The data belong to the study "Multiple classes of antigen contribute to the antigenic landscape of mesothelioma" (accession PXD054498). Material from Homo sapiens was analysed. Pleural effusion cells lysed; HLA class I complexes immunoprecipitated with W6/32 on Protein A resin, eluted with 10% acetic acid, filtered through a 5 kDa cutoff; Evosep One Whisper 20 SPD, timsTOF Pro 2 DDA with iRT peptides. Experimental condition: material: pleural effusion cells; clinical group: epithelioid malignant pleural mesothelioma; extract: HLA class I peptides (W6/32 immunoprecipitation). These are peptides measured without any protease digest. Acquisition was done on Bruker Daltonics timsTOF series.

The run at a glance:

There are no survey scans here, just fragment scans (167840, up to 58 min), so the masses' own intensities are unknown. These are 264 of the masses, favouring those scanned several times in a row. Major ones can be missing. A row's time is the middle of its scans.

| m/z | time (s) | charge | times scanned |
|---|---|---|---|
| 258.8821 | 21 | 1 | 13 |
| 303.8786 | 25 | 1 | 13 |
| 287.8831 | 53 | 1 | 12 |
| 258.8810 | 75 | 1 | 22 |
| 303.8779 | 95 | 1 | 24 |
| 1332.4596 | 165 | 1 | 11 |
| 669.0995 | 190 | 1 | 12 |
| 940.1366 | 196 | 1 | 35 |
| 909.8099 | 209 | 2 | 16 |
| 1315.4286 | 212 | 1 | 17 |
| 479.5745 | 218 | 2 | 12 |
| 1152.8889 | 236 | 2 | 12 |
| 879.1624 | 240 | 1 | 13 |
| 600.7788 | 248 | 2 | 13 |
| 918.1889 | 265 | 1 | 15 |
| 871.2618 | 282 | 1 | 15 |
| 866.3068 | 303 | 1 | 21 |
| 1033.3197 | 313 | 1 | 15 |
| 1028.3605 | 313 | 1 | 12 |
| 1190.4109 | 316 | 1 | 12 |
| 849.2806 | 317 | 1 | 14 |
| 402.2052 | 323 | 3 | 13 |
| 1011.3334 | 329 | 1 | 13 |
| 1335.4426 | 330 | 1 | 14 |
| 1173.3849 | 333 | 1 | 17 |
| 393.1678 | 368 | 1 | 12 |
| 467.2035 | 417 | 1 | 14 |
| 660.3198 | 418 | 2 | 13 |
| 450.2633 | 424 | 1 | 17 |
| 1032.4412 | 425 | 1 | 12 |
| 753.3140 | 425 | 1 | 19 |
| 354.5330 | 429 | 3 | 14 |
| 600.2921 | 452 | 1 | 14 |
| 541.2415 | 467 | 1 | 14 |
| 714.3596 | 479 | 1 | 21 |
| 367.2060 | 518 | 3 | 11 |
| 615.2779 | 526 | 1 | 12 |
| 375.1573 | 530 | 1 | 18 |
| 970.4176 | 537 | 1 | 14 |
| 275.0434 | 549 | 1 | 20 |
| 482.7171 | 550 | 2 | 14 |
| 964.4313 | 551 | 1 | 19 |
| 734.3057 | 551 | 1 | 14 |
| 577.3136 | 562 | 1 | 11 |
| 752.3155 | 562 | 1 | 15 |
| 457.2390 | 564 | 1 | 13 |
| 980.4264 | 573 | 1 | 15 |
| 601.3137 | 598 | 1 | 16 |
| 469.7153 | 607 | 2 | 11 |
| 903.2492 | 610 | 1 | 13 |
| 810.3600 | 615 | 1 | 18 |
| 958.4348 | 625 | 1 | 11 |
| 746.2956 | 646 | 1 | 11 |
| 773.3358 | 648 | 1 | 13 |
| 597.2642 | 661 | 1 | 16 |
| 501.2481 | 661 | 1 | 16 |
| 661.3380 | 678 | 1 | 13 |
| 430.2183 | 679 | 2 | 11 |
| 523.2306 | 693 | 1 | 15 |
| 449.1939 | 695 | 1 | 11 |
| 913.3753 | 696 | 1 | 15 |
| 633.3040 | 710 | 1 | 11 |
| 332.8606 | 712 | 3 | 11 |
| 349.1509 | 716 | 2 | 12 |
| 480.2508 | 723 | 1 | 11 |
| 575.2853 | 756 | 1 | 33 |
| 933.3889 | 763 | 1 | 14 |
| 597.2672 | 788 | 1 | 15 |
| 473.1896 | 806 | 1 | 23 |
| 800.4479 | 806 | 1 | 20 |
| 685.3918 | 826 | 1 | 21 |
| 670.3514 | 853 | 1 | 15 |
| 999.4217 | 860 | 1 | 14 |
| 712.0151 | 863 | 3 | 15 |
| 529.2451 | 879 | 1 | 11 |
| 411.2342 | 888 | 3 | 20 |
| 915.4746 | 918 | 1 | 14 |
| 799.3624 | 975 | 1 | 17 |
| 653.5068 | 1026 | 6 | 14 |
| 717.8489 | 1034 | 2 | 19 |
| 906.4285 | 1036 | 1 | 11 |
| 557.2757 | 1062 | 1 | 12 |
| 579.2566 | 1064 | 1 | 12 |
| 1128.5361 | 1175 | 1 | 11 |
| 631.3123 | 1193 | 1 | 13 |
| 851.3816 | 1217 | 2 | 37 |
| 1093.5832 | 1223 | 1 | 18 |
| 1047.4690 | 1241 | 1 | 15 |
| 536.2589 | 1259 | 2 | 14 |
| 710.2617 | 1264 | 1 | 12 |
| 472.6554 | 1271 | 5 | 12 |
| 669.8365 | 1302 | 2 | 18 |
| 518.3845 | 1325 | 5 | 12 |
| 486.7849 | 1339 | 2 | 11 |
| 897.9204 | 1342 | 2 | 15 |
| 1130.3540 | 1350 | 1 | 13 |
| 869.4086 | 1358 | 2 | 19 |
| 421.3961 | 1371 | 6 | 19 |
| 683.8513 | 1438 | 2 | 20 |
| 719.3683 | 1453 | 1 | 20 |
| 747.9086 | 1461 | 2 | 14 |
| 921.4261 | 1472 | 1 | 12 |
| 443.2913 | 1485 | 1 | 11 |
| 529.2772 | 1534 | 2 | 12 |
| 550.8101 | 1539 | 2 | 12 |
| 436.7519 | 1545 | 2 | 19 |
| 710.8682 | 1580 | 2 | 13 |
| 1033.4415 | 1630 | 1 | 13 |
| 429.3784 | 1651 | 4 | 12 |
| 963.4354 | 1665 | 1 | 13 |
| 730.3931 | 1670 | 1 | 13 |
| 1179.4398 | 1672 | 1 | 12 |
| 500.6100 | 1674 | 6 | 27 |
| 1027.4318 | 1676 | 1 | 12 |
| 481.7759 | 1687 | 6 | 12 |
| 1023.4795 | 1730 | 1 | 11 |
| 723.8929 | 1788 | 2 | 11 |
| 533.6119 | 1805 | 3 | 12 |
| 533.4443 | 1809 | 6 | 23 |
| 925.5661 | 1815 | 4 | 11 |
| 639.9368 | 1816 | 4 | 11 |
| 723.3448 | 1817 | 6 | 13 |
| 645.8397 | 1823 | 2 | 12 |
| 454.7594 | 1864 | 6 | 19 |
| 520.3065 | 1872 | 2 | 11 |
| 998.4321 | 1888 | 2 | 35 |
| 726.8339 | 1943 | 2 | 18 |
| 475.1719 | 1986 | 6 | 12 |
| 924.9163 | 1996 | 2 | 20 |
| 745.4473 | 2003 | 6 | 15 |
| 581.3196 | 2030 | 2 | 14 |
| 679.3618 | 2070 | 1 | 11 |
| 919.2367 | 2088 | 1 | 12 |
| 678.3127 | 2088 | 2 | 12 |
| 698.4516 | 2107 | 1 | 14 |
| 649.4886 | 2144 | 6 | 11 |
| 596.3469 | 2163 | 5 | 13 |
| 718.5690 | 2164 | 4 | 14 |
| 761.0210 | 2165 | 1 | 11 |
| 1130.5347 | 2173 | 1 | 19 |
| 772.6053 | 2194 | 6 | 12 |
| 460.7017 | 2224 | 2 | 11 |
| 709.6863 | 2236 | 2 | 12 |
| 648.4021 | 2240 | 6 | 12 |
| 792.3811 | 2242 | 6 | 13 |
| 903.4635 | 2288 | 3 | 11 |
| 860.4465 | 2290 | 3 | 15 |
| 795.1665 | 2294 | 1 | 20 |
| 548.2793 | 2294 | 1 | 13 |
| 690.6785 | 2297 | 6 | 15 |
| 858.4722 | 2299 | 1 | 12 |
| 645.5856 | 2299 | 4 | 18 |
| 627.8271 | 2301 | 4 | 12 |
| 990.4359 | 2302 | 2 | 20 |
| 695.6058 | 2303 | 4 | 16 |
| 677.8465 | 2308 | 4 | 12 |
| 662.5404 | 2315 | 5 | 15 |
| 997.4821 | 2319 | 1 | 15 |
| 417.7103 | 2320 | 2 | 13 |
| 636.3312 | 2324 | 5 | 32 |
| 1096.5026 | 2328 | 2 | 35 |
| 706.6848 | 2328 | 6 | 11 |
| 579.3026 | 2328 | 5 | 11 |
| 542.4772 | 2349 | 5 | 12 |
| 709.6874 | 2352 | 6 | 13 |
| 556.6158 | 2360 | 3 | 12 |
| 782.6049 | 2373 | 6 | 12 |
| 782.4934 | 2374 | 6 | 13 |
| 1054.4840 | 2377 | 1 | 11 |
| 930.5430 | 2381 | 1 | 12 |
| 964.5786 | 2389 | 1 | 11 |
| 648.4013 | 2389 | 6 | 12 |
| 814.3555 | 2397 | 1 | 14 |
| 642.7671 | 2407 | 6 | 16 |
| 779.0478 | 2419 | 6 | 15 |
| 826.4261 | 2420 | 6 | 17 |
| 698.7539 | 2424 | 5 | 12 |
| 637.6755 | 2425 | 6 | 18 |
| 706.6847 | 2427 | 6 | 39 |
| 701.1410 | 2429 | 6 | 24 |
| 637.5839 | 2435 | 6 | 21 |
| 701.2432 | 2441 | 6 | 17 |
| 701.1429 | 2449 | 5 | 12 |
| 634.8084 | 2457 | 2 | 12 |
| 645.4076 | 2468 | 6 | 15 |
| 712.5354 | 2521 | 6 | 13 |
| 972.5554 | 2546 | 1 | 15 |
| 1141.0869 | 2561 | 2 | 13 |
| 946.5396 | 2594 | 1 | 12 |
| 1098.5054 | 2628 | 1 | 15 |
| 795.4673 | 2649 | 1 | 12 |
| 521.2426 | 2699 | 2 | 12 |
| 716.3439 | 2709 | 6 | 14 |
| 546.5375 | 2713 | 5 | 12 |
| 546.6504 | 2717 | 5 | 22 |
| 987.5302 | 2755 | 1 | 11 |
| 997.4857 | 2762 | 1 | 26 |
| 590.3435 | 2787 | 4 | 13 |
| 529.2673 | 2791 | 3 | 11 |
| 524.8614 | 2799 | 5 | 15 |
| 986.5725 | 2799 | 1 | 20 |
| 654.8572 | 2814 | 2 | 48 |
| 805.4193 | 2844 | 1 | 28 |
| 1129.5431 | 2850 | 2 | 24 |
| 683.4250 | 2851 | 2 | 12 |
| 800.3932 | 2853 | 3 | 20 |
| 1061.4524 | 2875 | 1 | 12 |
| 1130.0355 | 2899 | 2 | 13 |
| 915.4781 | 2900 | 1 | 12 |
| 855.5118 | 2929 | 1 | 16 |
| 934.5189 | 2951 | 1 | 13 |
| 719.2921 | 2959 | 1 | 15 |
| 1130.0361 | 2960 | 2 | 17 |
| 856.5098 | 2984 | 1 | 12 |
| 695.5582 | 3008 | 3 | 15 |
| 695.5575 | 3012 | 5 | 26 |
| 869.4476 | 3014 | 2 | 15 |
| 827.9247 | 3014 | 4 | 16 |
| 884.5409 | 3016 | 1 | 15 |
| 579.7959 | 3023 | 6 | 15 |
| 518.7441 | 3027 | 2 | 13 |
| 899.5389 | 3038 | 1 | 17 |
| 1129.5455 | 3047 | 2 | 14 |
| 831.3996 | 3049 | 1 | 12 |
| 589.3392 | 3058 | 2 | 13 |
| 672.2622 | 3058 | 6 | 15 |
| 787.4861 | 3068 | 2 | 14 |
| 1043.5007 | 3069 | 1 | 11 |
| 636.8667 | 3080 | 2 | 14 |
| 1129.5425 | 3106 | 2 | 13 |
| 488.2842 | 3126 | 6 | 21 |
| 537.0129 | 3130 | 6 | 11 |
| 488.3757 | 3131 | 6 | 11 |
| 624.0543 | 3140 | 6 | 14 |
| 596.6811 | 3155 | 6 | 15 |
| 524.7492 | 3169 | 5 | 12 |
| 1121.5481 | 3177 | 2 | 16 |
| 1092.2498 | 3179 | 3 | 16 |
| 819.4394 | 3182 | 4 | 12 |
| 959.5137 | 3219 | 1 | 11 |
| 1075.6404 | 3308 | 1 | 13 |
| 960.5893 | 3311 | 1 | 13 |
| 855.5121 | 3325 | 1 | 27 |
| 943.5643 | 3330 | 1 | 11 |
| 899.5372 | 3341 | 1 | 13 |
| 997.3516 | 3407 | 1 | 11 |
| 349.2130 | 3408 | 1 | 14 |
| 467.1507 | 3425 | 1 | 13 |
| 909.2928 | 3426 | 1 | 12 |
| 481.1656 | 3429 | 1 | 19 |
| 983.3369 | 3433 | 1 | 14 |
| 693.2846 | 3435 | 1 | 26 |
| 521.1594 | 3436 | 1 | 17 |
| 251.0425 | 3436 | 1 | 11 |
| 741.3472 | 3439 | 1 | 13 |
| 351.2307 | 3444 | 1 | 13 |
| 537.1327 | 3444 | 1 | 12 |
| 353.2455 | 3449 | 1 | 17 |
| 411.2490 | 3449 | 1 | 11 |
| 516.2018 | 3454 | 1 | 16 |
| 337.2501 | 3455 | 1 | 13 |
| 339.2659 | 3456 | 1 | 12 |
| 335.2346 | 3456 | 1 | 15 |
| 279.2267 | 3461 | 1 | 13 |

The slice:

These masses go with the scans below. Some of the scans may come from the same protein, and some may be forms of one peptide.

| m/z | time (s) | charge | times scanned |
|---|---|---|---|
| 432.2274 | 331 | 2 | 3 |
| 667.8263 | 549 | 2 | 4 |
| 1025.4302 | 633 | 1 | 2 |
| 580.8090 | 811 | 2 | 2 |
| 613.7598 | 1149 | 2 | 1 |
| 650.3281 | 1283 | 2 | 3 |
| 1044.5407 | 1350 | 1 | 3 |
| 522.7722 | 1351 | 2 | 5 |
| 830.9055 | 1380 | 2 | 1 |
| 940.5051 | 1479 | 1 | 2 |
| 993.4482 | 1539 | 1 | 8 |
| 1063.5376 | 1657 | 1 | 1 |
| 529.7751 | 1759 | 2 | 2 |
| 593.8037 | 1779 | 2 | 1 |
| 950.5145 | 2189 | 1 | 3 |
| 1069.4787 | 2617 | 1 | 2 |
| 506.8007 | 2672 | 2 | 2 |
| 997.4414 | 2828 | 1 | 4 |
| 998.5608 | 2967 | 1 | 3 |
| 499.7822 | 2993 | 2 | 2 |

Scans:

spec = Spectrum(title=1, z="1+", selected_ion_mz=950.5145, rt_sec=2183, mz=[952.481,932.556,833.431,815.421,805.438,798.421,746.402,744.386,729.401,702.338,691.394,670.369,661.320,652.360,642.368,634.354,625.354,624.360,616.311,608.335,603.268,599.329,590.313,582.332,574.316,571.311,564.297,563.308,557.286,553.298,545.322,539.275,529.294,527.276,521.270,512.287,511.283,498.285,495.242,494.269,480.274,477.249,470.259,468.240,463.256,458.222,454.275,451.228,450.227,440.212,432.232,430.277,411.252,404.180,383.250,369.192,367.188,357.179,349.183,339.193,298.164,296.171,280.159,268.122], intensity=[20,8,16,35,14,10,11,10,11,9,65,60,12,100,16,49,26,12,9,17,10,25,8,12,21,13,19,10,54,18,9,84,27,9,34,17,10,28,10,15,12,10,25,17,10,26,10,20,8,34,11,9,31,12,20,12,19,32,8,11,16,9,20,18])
Peak assignments:
411.252  internal-PTVL
440.212  b5-H2O
458.222  b5
529.294  a6
539.275  b6-H2O
557.286  b6
574.316  internal-PTVLY
642.368  a7
652.360  b7-H2O
670.369  b7
691.394  y6
805.438  a8
815.421  b8-H2O
833.431  b8
Sequence: ATSPTVLYV (confidence 98%)
From: tRNA N6-adenosine threonylcarbamoyltransferase (OSGEP, Q9NPF4)

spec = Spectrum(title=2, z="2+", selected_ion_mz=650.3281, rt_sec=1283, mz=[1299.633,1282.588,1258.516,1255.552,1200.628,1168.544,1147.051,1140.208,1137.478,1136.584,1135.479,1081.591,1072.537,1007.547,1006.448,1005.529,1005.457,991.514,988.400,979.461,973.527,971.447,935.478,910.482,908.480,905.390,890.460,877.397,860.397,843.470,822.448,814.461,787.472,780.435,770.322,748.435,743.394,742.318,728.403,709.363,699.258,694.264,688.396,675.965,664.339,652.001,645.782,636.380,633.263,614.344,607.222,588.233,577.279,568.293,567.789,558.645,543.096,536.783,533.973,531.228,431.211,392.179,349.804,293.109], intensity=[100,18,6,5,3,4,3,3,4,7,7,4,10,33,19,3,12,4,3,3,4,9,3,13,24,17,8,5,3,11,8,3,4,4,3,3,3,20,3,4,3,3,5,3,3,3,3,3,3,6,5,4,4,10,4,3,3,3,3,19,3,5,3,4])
Peak assignments:
293.109  b2
392.179  b3
567.789  b9^2
860.397  b7-NH3
890.460  y7-H2O
908.480  y7
1005.529  b8
1007.547  y8
1136.584  y9
1299.633  precursor
Sequence: YEVSLREKEF (confidence 99%)
From: DNA damage-binding protein 1 (DDB1, Q16531)

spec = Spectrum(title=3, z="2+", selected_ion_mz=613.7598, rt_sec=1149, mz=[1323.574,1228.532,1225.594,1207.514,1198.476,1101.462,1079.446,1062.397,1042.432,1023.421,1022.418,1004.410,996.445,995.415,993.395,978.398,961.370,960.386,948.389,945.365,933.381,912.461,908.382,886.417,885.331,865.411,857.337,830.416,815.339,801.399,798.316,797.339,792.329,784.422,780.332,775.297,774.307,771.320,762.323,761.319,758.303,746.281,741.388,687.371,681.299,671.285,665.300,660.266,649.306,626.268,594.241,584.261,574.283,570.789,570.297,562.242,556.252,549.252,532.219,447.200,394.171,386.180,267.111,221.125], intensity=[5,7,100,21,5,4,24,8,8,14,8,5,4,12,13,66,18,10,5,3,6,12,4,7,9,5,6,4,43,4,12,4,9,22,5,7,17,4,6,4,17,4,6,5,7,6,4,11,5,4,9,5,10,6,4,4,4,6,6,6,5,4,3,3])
Peak assignments:
221.125  a2
394.171  b3-H2O
447.200  y3
556.252  b5
584.261  y4
671.285  y5
758.303  y6
762.323  b7-H2O
780.332  b7
797.339  y7-H2O
798.316  y7-NH3
815.339  y7
908.382  b8
960.386  y8-H2O
961.370  y8-NH3
978.398  y8
1004.410  b9-H2O
1022.418  b9
1062.397  y9-NH3
1079.446  y9
Sequence: FTYGSSHQNW (confidence 99%)
From: Glycoprotein endo-alpha-1,2-mannosidase (MANEA, Q5SRI9)

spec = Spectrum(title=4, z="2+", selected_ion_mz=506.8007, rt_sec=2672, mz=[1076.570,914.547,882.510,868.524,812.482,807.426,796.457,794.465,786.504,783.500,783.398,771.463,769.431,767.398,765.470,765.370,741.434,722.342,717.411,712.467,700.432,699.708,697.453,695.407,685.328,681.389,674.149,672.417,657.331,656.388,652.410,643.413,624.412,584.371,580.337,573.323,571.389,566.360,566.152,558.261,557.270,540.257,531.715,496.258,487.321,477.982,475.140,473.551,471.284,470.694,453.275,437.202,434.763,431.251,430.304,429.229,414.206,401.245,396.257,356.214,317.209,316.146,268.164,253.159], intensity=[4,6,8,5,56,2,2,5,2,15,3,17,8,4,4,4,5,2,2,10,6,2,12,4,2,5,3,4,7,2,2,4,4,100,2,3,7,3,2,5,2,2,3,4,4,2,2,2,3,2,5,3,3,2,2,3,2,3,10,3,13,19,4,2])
Peak assignments:
268.164  internal-LPG
316.146  b3
317.209  y3
396.257  internal-PGIK
429.229  b4
430.304  y4
453.275  internal-PGIKG
487.321  y5
584.371  y6
697.453  y7
794.465  y8-H2O
812.482  y8
Sequence: SIDLPGIKGL (confidence 98%)
From: DNA damage-binding protein 1 (DDB1, Q16531)

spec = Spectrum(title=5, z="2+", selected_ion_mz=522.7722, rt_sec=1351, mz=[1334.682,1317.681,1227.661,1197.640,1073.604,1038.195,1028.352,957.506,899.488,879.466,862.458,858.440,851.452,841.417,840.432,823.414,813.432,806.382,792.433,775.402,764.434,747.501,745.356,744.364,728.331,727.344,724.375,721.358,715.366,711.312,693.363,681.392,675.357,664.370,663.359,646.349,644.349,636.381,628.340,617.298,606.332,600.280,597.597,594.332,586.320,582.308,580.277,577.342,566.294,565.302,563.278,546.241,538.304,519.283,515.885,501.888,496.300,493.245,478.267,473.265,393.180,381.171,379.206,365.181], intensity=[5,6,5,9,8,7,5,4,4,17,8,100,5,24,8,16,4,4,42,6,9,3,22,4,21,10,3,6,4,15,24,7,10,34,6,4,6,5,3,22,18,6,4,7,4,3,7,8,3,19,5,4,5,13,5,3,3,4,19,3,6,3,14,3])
Peak assignments:
379.206  internal-IQH
381.171  y3
478.267  internal-VIQH
493.245  internal-QHVQ
565.302  b5
600.280  y5-NH3
617.298  y5
636.381  a6
664.370  b6
727.344  y6-H2O
728.331  y6-NH3
745.356  y6
764.434  a7
775.402  b7-NH3
792.433  b7
840.432  y7-H2O
841.417  y7-NH3
858.440  y7
879.466  b8
957.506  y8
Sequence: SVIQHVQSF (confidence 99%)
From: AT-rich interactive domain-containing protein 5B (ARID5B, Q14865)

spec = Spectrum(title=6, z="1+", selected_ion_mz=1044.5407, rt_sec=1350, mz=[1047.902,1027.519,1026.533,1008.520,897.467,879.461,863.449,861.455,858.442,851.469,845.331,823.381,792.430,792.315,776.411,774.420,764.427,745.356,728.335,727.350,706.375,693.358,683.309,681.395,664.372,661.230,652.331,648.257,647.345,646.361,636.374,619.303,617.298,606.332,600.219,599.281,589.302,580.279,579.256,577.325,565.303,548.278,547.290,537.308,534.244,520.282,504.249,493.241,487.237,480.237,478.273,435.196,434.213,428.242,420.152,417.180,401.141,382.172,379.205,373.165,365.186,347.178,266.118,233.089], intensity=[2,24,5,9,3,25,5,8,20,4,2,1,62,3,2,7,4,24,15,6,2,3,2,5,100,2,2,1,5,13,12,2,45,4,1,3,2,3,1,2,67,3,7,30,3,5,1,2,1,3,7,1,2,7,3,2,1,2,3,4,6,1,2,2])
The same neutral mass as scan 5, in a different charge state and at about the same time. Shared peaks include scan 5's b5, b6, b7, b8, y5, y6 and y7.
Peak assignments:
266.118  internal-QH
365.186  internal-QHV
379.205  internal-IQH
428.242  b4
478.273  internal-VIQH
480.237  y4
493.241  internal-QHVQ
537.308  a5
547.290  b5-H2O
548.278  b5-NH3
565.303  b5
617.298  y5
636.374  a6
646.361  b6-H2O
647.345  b6-NH3
664.372  b6
727.350  y6-H2O
728.335  y6-NH3
745.356  y6
764.427  a7
774.420  b7-H2O
792.430  b7
851.469  a8
858.442  y7
861.455  b8-H2O
879.461  b8
1026.533  precursor-H2O
1027.519  precursor-NH3
Sequence: SVIQHVQSF (confidence 99%)
From: AT-rich interactive domain-containing protein 5B (ARID5B, Q14865)

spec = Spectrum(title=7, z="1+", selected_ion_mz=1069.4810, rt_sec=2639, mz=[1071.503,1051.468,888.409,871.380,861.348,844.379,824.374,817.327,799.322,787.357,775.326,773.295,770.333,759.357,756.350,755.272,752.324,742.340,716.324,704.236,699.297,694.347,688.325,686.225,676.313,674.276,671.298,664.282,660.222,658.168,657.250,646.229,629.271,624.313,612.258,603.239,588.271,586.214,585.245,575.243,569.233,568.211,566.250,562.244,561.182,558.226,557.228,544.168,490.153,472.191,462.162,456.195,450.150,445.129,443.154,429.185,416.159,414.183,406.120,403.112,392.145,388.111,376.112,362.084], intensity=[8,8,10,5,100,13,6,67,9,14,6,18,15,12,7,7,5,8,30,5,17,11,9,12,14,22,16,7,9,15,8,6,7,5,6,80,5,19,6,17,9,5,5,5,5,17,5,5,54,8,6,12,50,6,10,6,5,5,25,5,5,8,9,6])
Peak assignments:
376.112  b3
462.162  a4
490.153  b4
575.243  a5
586.214  b5-NH3
603.239  b5
688.325  a6
699.297  b6-NH3
716.324  b6
759.357  a7
770.333  b7-NH3
787.357  b7
871.380  b8-NH3
888.409  b8
1051.468  precursor-H2O
Sequence: DEMNILATY (confidence 99%)
From: Putative protein phosphatase inhibitor 2-like protein 1 (PPP1R2P1, Q96PQ5) (or a close relative)

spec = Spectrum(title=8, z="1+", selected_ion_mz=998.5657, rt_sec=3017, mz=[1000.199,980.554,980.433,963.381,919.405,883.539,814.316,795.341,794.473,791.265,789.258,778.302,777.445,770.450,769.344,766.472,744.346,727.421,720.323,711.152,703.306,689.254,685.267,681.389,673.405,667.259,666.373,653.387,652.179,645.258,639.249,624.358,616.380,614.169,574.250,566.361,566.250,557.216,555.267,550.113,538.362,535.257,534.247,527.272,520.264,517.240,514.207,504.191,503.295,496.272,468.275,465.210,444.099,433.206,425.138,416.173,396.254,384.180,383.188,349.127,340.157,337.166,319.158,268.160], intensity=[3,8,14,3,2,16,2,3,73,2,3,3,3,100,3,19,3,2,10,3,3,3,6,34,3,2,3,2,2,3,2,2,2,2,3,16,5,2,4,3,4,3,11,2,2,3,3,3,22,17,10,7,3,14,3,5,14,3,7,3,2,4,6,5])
Peak assignments:
268.160  internal-LPG
383.188  b4
396.254  internal-PGIK
468.275  a5
496.272  b5
503.295  y4
566.361  internal-PGIKGL
616.380  y5
624.358  b6
653.387  a7
673.405  y6
681.389  b7
766.472  a8
770.450  y7
777.445  b8-NH3
794.473  b8
883.539  y8
980.554  precursor-H2O
Sequence: DLPGIKGLW (confidence 99%)
From: DNA damage-binding protein 1 (DDB1, Q16531)

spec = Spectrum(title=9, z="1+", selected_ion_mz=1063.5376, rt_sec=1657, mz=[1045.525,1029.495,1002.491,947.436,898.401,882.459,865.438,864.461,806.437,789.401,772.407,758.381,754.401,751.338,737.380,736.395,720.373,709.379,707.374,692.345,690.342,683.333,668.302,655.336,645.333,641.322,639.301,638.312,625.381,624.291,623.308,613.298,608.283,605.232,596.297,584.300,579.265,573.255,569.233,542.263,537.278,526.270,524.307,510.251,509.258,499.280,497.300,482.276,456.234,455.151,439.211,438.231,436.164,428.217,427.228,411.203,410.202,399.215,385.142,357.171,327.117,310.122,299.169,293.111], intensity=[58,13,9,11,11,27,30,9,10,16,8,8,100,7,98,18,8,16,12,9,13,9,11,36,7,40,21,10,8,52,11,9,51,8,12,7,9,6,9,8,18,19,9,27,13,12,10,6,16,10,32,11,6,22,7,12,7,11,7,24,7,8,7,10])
Peak assignments:
299.169  internal-ANL
357.171  b3
399.215  internal-EVVA
427.228  internal-ANLQ
438.231  b4-H2O
439.211  b4-NH3
456.234  b4
509.258  b5-H2O
510.251  b5-NH3
537.278  y4
608.283  y5
623.308  b6-H2O
624.291  b6-NH3
641.322  b6
690.342  y6-NH3
707.374  y6
736.395  b7-H2O
737.380  b7-NH3
754.401  b7
789.401  y7-NH3
806.437  y7
864.461  b8-H2O
865.438  b8-NH3
882.459  b8
1045.525  precursor-H2O
Sequence: QEVVANLQY (confidence 99%)
From: DNA damage-binding protein 1 (DDB1, Q16531)

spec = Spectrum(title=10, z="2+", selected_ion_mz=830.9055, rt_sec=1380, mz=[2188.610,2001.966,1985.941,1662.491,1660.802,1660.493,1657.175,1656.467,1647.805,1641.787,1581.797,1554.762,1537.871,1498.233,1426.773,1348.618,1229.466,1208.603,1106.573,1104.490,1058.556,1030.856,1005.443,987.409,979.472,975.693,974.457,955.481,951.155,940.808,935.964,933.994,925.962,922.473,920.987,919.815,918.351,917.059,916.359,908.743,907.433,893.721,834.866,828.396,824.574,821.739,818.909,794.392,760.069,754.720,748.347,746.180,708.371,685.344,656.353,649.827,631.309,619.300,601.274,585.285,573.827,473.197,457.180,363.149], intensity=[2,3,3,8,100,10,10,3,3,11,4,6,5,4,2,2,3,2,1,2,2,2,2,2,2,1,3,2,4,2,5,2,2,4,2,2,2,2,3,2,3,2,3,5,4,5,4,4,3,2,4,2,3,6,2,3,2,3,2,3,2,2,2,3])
Peak assignments:
363.149  y4
473.197  y5-H2O
619.300  y6
649.827  b11^2
656.353  b6
685.344  b12^2
748.347  y7
1005.443  y9
1348.618  y12
1660.802  precursor
Sequence: PSKETIEQEKQAGES (confidence 90%)
From: Thymosin beta-4 (TMSB4X, P62328)

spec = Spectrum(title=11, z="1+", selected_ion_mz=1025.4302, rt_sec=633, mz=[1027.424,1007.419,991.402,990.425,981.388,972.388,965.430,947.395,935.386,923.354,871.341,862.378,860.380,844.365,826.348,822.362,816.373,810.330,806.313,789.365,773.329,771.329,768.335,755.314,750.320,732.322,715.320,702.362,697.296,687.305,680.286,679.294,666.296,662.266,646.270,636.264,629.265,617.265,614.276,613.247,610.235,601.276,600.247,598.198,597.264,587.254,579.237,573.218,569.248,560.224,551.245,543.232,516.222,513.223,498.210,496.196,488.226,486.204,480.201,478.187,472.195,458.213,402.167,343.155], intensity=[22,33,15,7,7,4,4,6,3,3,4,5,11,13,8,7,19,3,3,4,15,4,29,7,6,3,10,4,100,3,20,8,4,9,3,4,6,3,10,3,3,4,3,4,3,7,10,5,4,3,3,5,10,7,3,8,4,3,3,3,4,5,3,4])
Peak assignments:
496.196  b5-NH3
513.223  b5
516.222  internal-PSTTE
600.247  y5
614.276  b6
679.294  y6-H2O
697.296  y6
715.320  b7
750.320  y7-H2O
768.335  y7
816.373  a8
826.348  b8-H2O
844.365  b8
1007.419  precursor-H2O
Sequence: QEAPSTTEY (confidence 99%)
From: Sialic acid-binding Ig-like lectin 11 (SIGLEC11, Q96RL6) (or a close relative)

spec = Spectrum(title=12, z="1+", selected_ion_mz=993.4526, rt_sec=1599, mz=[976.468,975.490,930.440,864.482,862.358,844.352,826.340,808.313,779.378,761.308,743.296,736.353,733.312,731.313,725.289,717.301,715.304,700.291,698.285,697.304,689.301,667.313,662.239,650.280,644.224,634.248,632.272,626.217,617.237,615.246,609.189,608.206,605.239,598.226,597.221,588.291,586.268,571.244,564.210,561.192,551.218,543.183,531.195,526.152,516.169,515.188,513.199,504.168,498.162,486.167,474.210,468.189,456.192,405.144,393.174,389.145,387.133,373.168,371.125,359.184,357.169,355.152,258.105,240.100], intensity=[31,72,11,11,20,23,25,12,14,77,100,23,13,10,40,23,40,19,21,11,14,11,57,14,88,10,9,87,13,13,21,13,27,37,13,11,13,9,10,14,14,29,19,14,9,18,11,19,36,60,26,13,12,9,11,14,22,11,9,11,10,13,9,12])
Peak assignments:
258.105  b2
359.184  internal-GTVT
373.168  internal-DGTV
389.145  b3
405.144  internal-MDGT
486.167  b4-H2O
504.168  b4
543.183  b5-H2O
561.192  b5
634.248  a6
644.224  b6-H2O
662.239  b6
733.312  a7
736.353  y7
743.296  b7-H2O
761.308  b7
844.352  b8-H2O
862.358  b8
Sequence: EQMDGTVTL (confidence 98%)
From: DNA damage-binding protein 1 (DDB1, Q16531)

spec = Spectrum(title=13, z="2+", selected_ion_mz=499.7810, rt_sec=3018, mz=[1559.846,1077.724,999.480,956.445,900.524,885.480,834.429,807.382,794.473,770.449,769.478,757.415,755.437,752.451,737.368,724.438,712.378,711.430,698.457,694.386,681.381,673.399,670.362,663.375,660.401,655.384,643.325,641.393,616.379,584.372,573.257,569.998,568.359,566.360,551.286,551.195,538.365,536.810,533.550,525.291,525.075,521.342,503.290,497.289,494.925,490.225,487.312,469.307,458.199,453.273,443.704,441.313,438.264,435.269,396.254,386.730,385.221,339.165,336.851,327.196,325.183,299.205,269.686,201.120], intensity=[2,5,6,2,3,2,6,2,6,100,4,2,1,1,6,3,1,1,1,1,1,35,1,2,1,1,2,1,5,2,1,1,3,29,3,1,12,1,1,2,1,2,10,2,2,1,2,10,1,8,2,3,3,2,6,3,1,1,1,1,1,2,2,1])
Same neutral mass as scan 8, in a different charge state and at about the same time. The peaks in common include that scan's b7, b8, y4, y5, y6 and y7.
Peak assignments:
201.120  a2
299.205  internal-GIK
396.254  internal-PGIK
453.273  internal-PGIKG
503.290  y4
566.360  internal-PGIKGL
616.379  y5
663.375  b7-H2O
673.399  y6
681.381  b7
770.449  y7
794.473  b8
Sequence: DLPGIKGLW (confidence 99%)
From: DNA damage-binding protein 1 (DDB1, Q16531)

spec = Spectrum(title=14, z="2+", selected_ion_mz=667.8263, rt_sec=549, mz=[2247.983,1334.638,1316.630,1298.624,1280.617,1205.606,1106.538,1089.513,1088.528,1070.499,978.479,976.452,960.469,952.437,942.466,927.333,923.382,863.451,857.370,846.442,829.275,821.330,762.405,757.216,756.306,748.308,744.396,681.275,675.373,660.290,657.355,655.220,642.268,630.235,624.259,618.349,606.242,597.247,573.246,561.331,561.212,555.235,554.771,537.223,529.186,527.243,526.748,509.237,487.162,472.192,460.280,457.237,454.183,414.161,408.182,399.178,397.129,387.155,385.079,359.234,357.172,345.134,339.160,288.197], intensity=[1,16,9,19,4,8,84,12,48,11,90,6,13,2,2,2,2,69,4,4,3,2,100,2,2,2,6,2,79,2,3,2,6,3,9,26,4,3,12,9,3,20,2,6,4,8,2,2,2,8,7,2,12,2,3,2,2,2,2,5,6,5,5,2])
Peak assignments:
288.197  y2
339.160  b3-H2O
345.134  internal-QDT
357.172  b3
359.234  y3
454.183  b4-H2O
460.280  y4
472.192  b4
555.235  b5-H2O
561.331  y5
573.246  b5
618.349  y6
642.268  b6-H2O
657.355  y7-H2O
660.290  b6
675.373  y7
744.396  y8-H2O
756.306  b8-H2O
762.405  y8
846.442  y9-NH3
857.370  b9-H2O
863.451  y9
960.469  y10-H2O
978.479  y10
1088.528  y11-H2O
1089.513  y11-NH3
1106.538  y11
1205.606  y12
1334.638  precursor
Sequence: EVQDTSGGTTALR (confidence 99%)
From: DNA damage-binding protein 1 (DDB1, Q16531)

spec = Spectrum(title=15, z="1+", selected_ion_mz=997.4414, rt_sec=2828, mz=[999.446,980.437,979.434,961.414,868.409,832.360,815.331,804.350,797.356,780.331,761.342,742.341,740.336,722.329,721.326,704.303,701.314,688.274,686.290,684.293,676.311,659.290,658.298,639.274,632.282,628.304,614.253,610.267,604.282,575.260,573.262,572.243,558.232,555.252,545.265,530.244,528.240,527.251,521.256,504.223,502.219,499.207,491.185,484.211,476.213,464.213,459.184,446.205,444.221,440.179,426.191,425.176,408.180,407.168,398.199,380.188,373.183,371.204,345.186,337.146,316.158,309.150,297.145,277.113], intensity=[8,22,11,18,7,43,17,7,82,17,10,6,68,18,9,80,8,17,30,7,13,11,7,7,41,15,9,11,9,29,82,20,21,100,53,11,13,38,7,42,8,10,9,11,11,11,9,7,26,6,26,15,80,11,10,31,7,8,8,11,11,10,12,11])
Peak assignments:
316.158  internal-PAF
337.146  b4-H2O
373.183  internal-GPAF
398.199  a5
407.168  y3-H2O
408.180  b5-H2O
425.176  y3
426.191  b5
545.265  a6
555.252  b6-H2O
572.243  y4
573.262  b6
575.260  internal-PAFMQ
676.311  a7
686.290  b7-H2O
704.303  b7
740.336  y6
780.331  y7-NH3
797.356  y7
815.331  b8-NH3
832.360  b8
868.409  y8
979.434  precursor-H2O
Sequence: EAGPAFMQF (confidence 99%)
From: Signal-induced proliferation-associated protein 1 (SIPA1, Q96FS4)

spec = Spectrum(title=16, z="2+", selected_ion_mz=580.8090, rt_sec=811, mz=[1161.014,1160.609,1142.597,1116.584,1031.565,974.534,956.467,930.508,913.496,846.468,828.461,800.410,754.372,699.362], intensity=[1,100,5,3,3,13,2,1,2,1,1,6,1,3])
Peak assignments:
699.362  y5-NH3
800.410  y6-NH3
828.461  b7
913.496  y7-NH3
930.508  y7
1031.565  y8
1160.609  precursor
Sequence: ETITARRQW (confidence 90%)
From: AT-rich interactive domain-containing protein 5B (ARID5B, Q14865)

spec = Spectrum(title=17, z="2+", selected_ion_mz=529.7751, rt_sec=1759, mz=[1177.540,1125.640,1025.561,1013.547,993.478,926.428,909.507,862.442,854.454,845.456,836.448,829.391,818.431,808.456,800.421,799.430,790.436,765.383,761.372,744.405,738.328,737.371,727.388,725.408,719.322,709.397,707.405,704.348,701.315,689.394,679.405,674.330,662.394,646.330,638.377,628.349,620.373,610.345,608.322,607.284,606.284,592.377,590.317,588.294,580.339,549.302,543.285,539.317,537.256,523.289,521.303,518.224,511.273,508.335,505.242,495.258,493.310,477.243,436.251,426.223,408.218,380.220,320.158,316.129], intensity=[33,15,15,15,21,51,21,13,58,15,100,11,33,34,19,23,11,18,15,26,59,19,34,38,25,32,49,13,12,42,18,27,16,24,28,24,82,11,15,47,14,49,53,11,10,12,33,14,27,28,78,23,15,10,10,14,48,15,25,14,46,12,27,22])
Peak assignments:
316.129  y2-H2O
408.218  b4-H2O
426.223  b4
521.303  b5-H2O
539.317  b5
620.373  b6-H2O
638.377  b6
704.348  y6
707.405  b7-H2O
725.408  b7
836.448  b8-H2O
854.454  b8
Sequence: EPKALVSEW (confidence 99%)
From: DNA damage-binding protein 1 (DDB1, Q16531)

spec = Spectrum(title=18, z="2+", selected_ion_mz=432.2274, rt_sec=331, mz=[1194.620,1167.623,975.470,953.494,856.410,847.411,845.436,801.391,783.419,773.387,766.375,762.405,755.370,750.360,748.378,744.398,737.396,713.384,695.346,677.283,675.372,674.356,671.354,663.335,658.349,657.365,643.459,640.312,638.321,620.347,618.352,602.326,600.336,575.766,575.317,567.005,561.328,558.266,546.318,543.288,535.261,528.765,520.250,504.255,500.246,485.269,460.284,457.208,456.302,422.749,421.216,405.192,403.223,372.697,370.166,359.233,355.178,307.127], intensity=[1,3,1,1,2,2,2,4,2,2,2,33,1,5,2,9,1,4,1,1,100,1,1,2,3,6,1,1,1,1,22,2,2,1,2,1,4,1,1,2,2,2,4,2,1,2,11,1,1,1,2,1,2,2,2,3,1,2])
Relative to scan 14, the neutral mass is about 471.20 Da lighter. Shared peaks include scan 14's y3, y4, y5, y6, y7 and y8.
Peak assignments:
359.233  y3
372.697  y8-H2O^2
460.284  y4
561.328  y5
600.336  y6-H2O
618.352  y6
657.365  y7-H2O
658.349  y7-NH3
675.372  y7
744.398  y8-H2O
762.405  y8
Sequence: TSGGTTALR (confidence 99%)
From: DNA damage-binding protein 1 (DDB1, Q16531)

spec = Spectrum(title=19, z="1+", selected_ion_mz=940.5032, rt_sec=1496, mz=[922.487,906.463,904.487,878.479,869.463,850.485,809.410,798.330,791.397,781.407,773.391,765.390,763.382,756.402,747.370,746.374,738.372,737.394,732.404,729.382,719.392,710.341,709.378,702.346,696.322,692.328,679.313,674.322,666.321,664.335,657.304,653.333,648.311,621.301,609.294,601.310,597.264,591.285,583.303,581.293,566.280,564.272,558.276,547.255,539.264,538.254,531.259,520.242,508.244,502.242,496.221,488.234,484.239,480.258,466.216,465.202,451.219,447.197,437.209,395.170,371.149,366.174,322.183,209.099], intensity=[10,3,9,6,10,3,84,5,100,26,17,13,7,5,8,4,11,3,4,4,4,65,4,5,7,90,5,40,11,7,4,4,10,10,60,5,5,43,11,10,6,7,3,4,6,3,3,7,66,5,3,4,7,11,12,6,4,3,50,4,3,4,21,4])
Peak assignments:
209.099  b2
322.183  b3
366.174  internal-HLD
437.209  b4
480.258  a5
508.244  b5
581.293  a6
591.285  b6-H2O
601.310  y6-H2O
609.294  b6
692.328  b7-H2O
710.341  b7
732.404  y7
781.407  a8
791.397  b8-H2O
809.410  b8
869.463  y8
922.487  precursor-H2O
Sequence: AHLDATTVL (confidence 99%)
From: ATP synthase F(1) complex subunit beta, mitochondrial (ATP5F1B, P06576)

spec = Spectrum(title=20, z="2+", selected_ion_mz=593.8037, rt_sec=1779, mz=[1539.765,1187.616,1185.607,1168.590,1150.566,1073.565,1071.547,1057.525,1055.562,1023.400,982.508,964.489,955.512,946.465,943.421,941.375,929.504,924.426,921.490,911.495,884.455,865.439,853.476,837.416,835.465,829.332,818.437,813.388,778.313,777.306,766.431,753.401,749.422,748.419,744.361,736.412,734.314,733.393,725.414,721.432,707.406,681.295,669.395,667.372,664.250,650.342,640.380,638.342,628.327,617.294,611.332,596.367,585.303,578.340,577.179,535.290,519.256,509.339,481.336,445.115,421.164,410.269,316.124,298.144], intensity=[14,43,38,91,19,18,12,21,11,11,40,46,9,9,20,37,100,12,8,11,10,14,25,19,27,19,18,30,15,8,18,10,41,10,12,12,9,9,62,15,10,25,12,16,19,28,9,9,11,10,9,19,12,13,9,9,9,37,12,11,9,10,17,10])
Relative to scan 17, this peptide measures about 128.06 Da heavier. Moved by the same mass: scan 17's b5 to 667.372 (b6 here), b6 to 766.431 (b7 here), b7 to 853.476 (b8 here), b8 to 982.508 (b9 here).
Peak assignments:
316.124  y2-H2O
410.269  internal-PKAL
421.164  y3
509.339  internal-PKALV
585.303  precursor-NH3^2
596.367  internal-PKALVS
650.342  b6-NH3
667.372  b6
748.419  b7-H2O
749.422  b7-NH3
766.431  b7
835.465  b8-H2O
853.476  b8
911.495  y8-H2O
929.504  y8
964.489  b9-H2O
982.508  b9
Sequence: QEPKALVSEW (confidence 99%)
From: DNA damage-binding protein 1 (DDB1, Q16531)

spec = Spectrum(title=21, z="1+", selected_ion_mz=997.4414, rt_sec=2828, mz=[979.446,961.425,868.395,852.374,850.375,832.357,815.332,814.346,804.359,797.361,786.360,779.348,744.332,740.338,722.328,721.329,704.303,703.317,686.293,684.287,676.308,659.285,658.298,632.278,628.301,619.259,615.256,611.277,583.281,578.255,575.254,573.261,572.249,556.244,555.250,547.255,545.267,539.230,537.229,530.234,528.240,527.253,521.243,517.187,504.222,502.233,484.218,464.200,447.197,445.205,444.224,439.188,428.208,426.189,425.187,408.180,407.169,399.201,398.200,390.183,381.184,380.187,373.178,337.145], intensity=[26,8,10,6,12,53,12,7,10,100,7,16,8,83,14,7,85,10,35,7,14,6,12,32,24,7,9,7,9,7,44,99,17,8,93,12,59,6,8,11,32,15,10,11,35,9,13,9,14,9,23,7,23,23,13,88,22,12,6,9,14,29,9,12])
The same precursor as scan 15 and at about the same time. The peaks in common include scan 15's b6, b7, b8, y3, y4, y6, y7 and y8.
Peak assignments:
337.145  b4-H2O
373.178  internal-GPAF
398.200  a5
407.169  y3-H2O
408.180  b5-H2O
425.187  y3
426.189  b5
447.197  internal-PAFM
545.267  a6
555.250  b6-H2O
556.244  b6-H2O isotope
572.249  y4
573.261  b6
575.254  internal-PAFMQ
676.308  a7
686.293  b7-H2O
704.303  b7
740.338  y6
797.361  y7
804.359  a8
814.346  b8-H2O
815.332  b8-NH3
832.357  b8
868.395  y8
Sequence: EAGPAFMQF (confidence 99%)
From: Signal-induced proliferation-associated protein 1 (SIPA1, Q96FS4)

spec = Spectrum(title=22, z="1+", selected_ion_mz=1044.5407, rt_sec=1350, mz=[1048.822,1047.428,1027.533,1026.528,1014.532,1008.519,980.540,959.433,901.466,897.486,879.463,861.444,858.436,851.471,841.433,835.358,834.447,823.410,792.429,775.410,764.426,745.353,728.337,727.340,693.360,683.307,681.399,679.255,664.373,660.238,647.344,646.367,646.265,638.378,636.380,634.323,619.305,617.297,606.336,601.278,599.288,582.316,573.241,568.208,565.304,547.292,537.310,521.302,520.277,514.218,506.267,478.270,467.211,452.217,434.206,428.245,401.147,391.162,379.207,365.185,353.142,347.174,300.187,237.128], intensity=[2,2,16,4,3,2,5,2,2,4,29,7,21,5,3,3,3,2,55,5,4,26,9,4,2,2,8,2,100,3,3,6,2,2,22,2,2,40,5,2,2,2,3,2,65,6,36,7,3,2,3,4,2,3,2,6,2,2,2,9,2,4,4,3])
Same precursor as scan 6 and at about the same time. Recurring here: scan 6's b4, b5, b6, b7, b8, y5, y6 and y7.
Peak assignments:
237.128  internal-HV
300.187  b3
365.185  internal-QHV
379.207  internal-IQH
428.245  b4
452.217  internal-HVQS
478.270  internal-VIQH
537.310  a5
547.292  b5-H2O
565.304  b5
599.288  y5-H2O
617.297  y5
636.380  a6
646.367  b6-H2O
647.344  b6-NH3
664.373  b6
727.340  y6-H2O
728.337  y6-NH3
745.353  y6
764.426  a7
775.410  b7-NH3
792.429  b7
851.471  a8
858.436  y7
861.444  b8-H2O
879.463  b8
1026.528  precursor-H2O
Sequence: SVIQHVQSF (confidence 99%)
From: AT-rich interactive domain-containing protein 5B (ARID5B, Q14865)

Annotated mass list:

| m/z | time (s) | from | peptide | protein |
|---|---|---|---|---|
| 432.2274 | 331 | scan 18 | TSGGTTALR | DDB1 |
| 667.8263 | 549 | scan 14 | EVQDTSGGTTALR | DDB1 |
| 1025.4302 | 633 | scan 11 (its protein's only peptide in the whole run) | QEAPSTTEY | SIGLEC11 (or a close relative) (rests on one peptide) |
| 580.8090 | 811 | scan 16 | ETITARRQW | ARID5B |
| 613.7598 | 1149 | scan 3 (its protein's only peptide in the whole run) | FTYGSSHQNW | MANEA (rests on one peptide) |
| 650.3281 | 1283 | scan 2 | YEVSLREKEF | DDB1 |
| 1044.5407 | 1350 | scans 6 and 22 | SVIQHVQSF | ARID5B |
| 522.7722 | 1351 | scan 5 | SVIQHVQSF | ARID5B |
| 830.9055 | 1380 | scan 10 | PSKETIEQEKQAGES | TMSB4X |
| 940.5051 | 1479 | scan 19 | AHLDATTVL | ATP5F1B |
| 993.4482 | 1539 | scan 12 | EQMDGTVTL | DDB1 |
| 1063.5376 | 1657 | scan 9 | QEVVANLQY | DDB1 |
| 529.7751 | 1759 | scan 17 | EPKALVSEW | DDB1 |
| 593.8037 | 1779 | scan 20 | QEPKALVSEW | DDB1 |
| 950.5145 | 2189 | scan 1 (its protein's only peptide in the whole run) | ATSPTVLYV | OSGEP (rests on one peptide) |
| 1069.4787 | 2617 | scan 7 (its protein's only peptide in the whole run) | DEMNILATY | PPP1R2P1 (or a close relative) (rests on one peptide) |
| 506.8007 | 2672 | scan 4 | SIDLPGIKGL | DDB1 |
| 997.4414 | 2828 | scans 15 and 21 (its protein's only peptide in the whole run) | EAGPAFMQF | SIPA1 (rests on one peptide) |
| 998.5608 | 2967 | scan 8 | DLPGIKGLW | DDB1 |
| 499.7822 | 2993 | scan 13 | DLPGIKGLW | DDB1 |

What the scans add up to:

- Scans 2, 4, 8, 9, 12, 13, 14, 17, 18 and 20: 9 peptides of DNA damage-binding protein 1 (DDB1, Q16531). These scans cover residues 193-202, 289-297, 401-411, 481-490, 741-753 and 1106-1114 of its 1140 residues.
- Scans 5, 6, 16 and 22: 2 peptides of AT-rich interactive domain-containing protein 5B (ARID5B, Q14865). These scans cover residues 366-374 and 750-758 of its 1188 residues.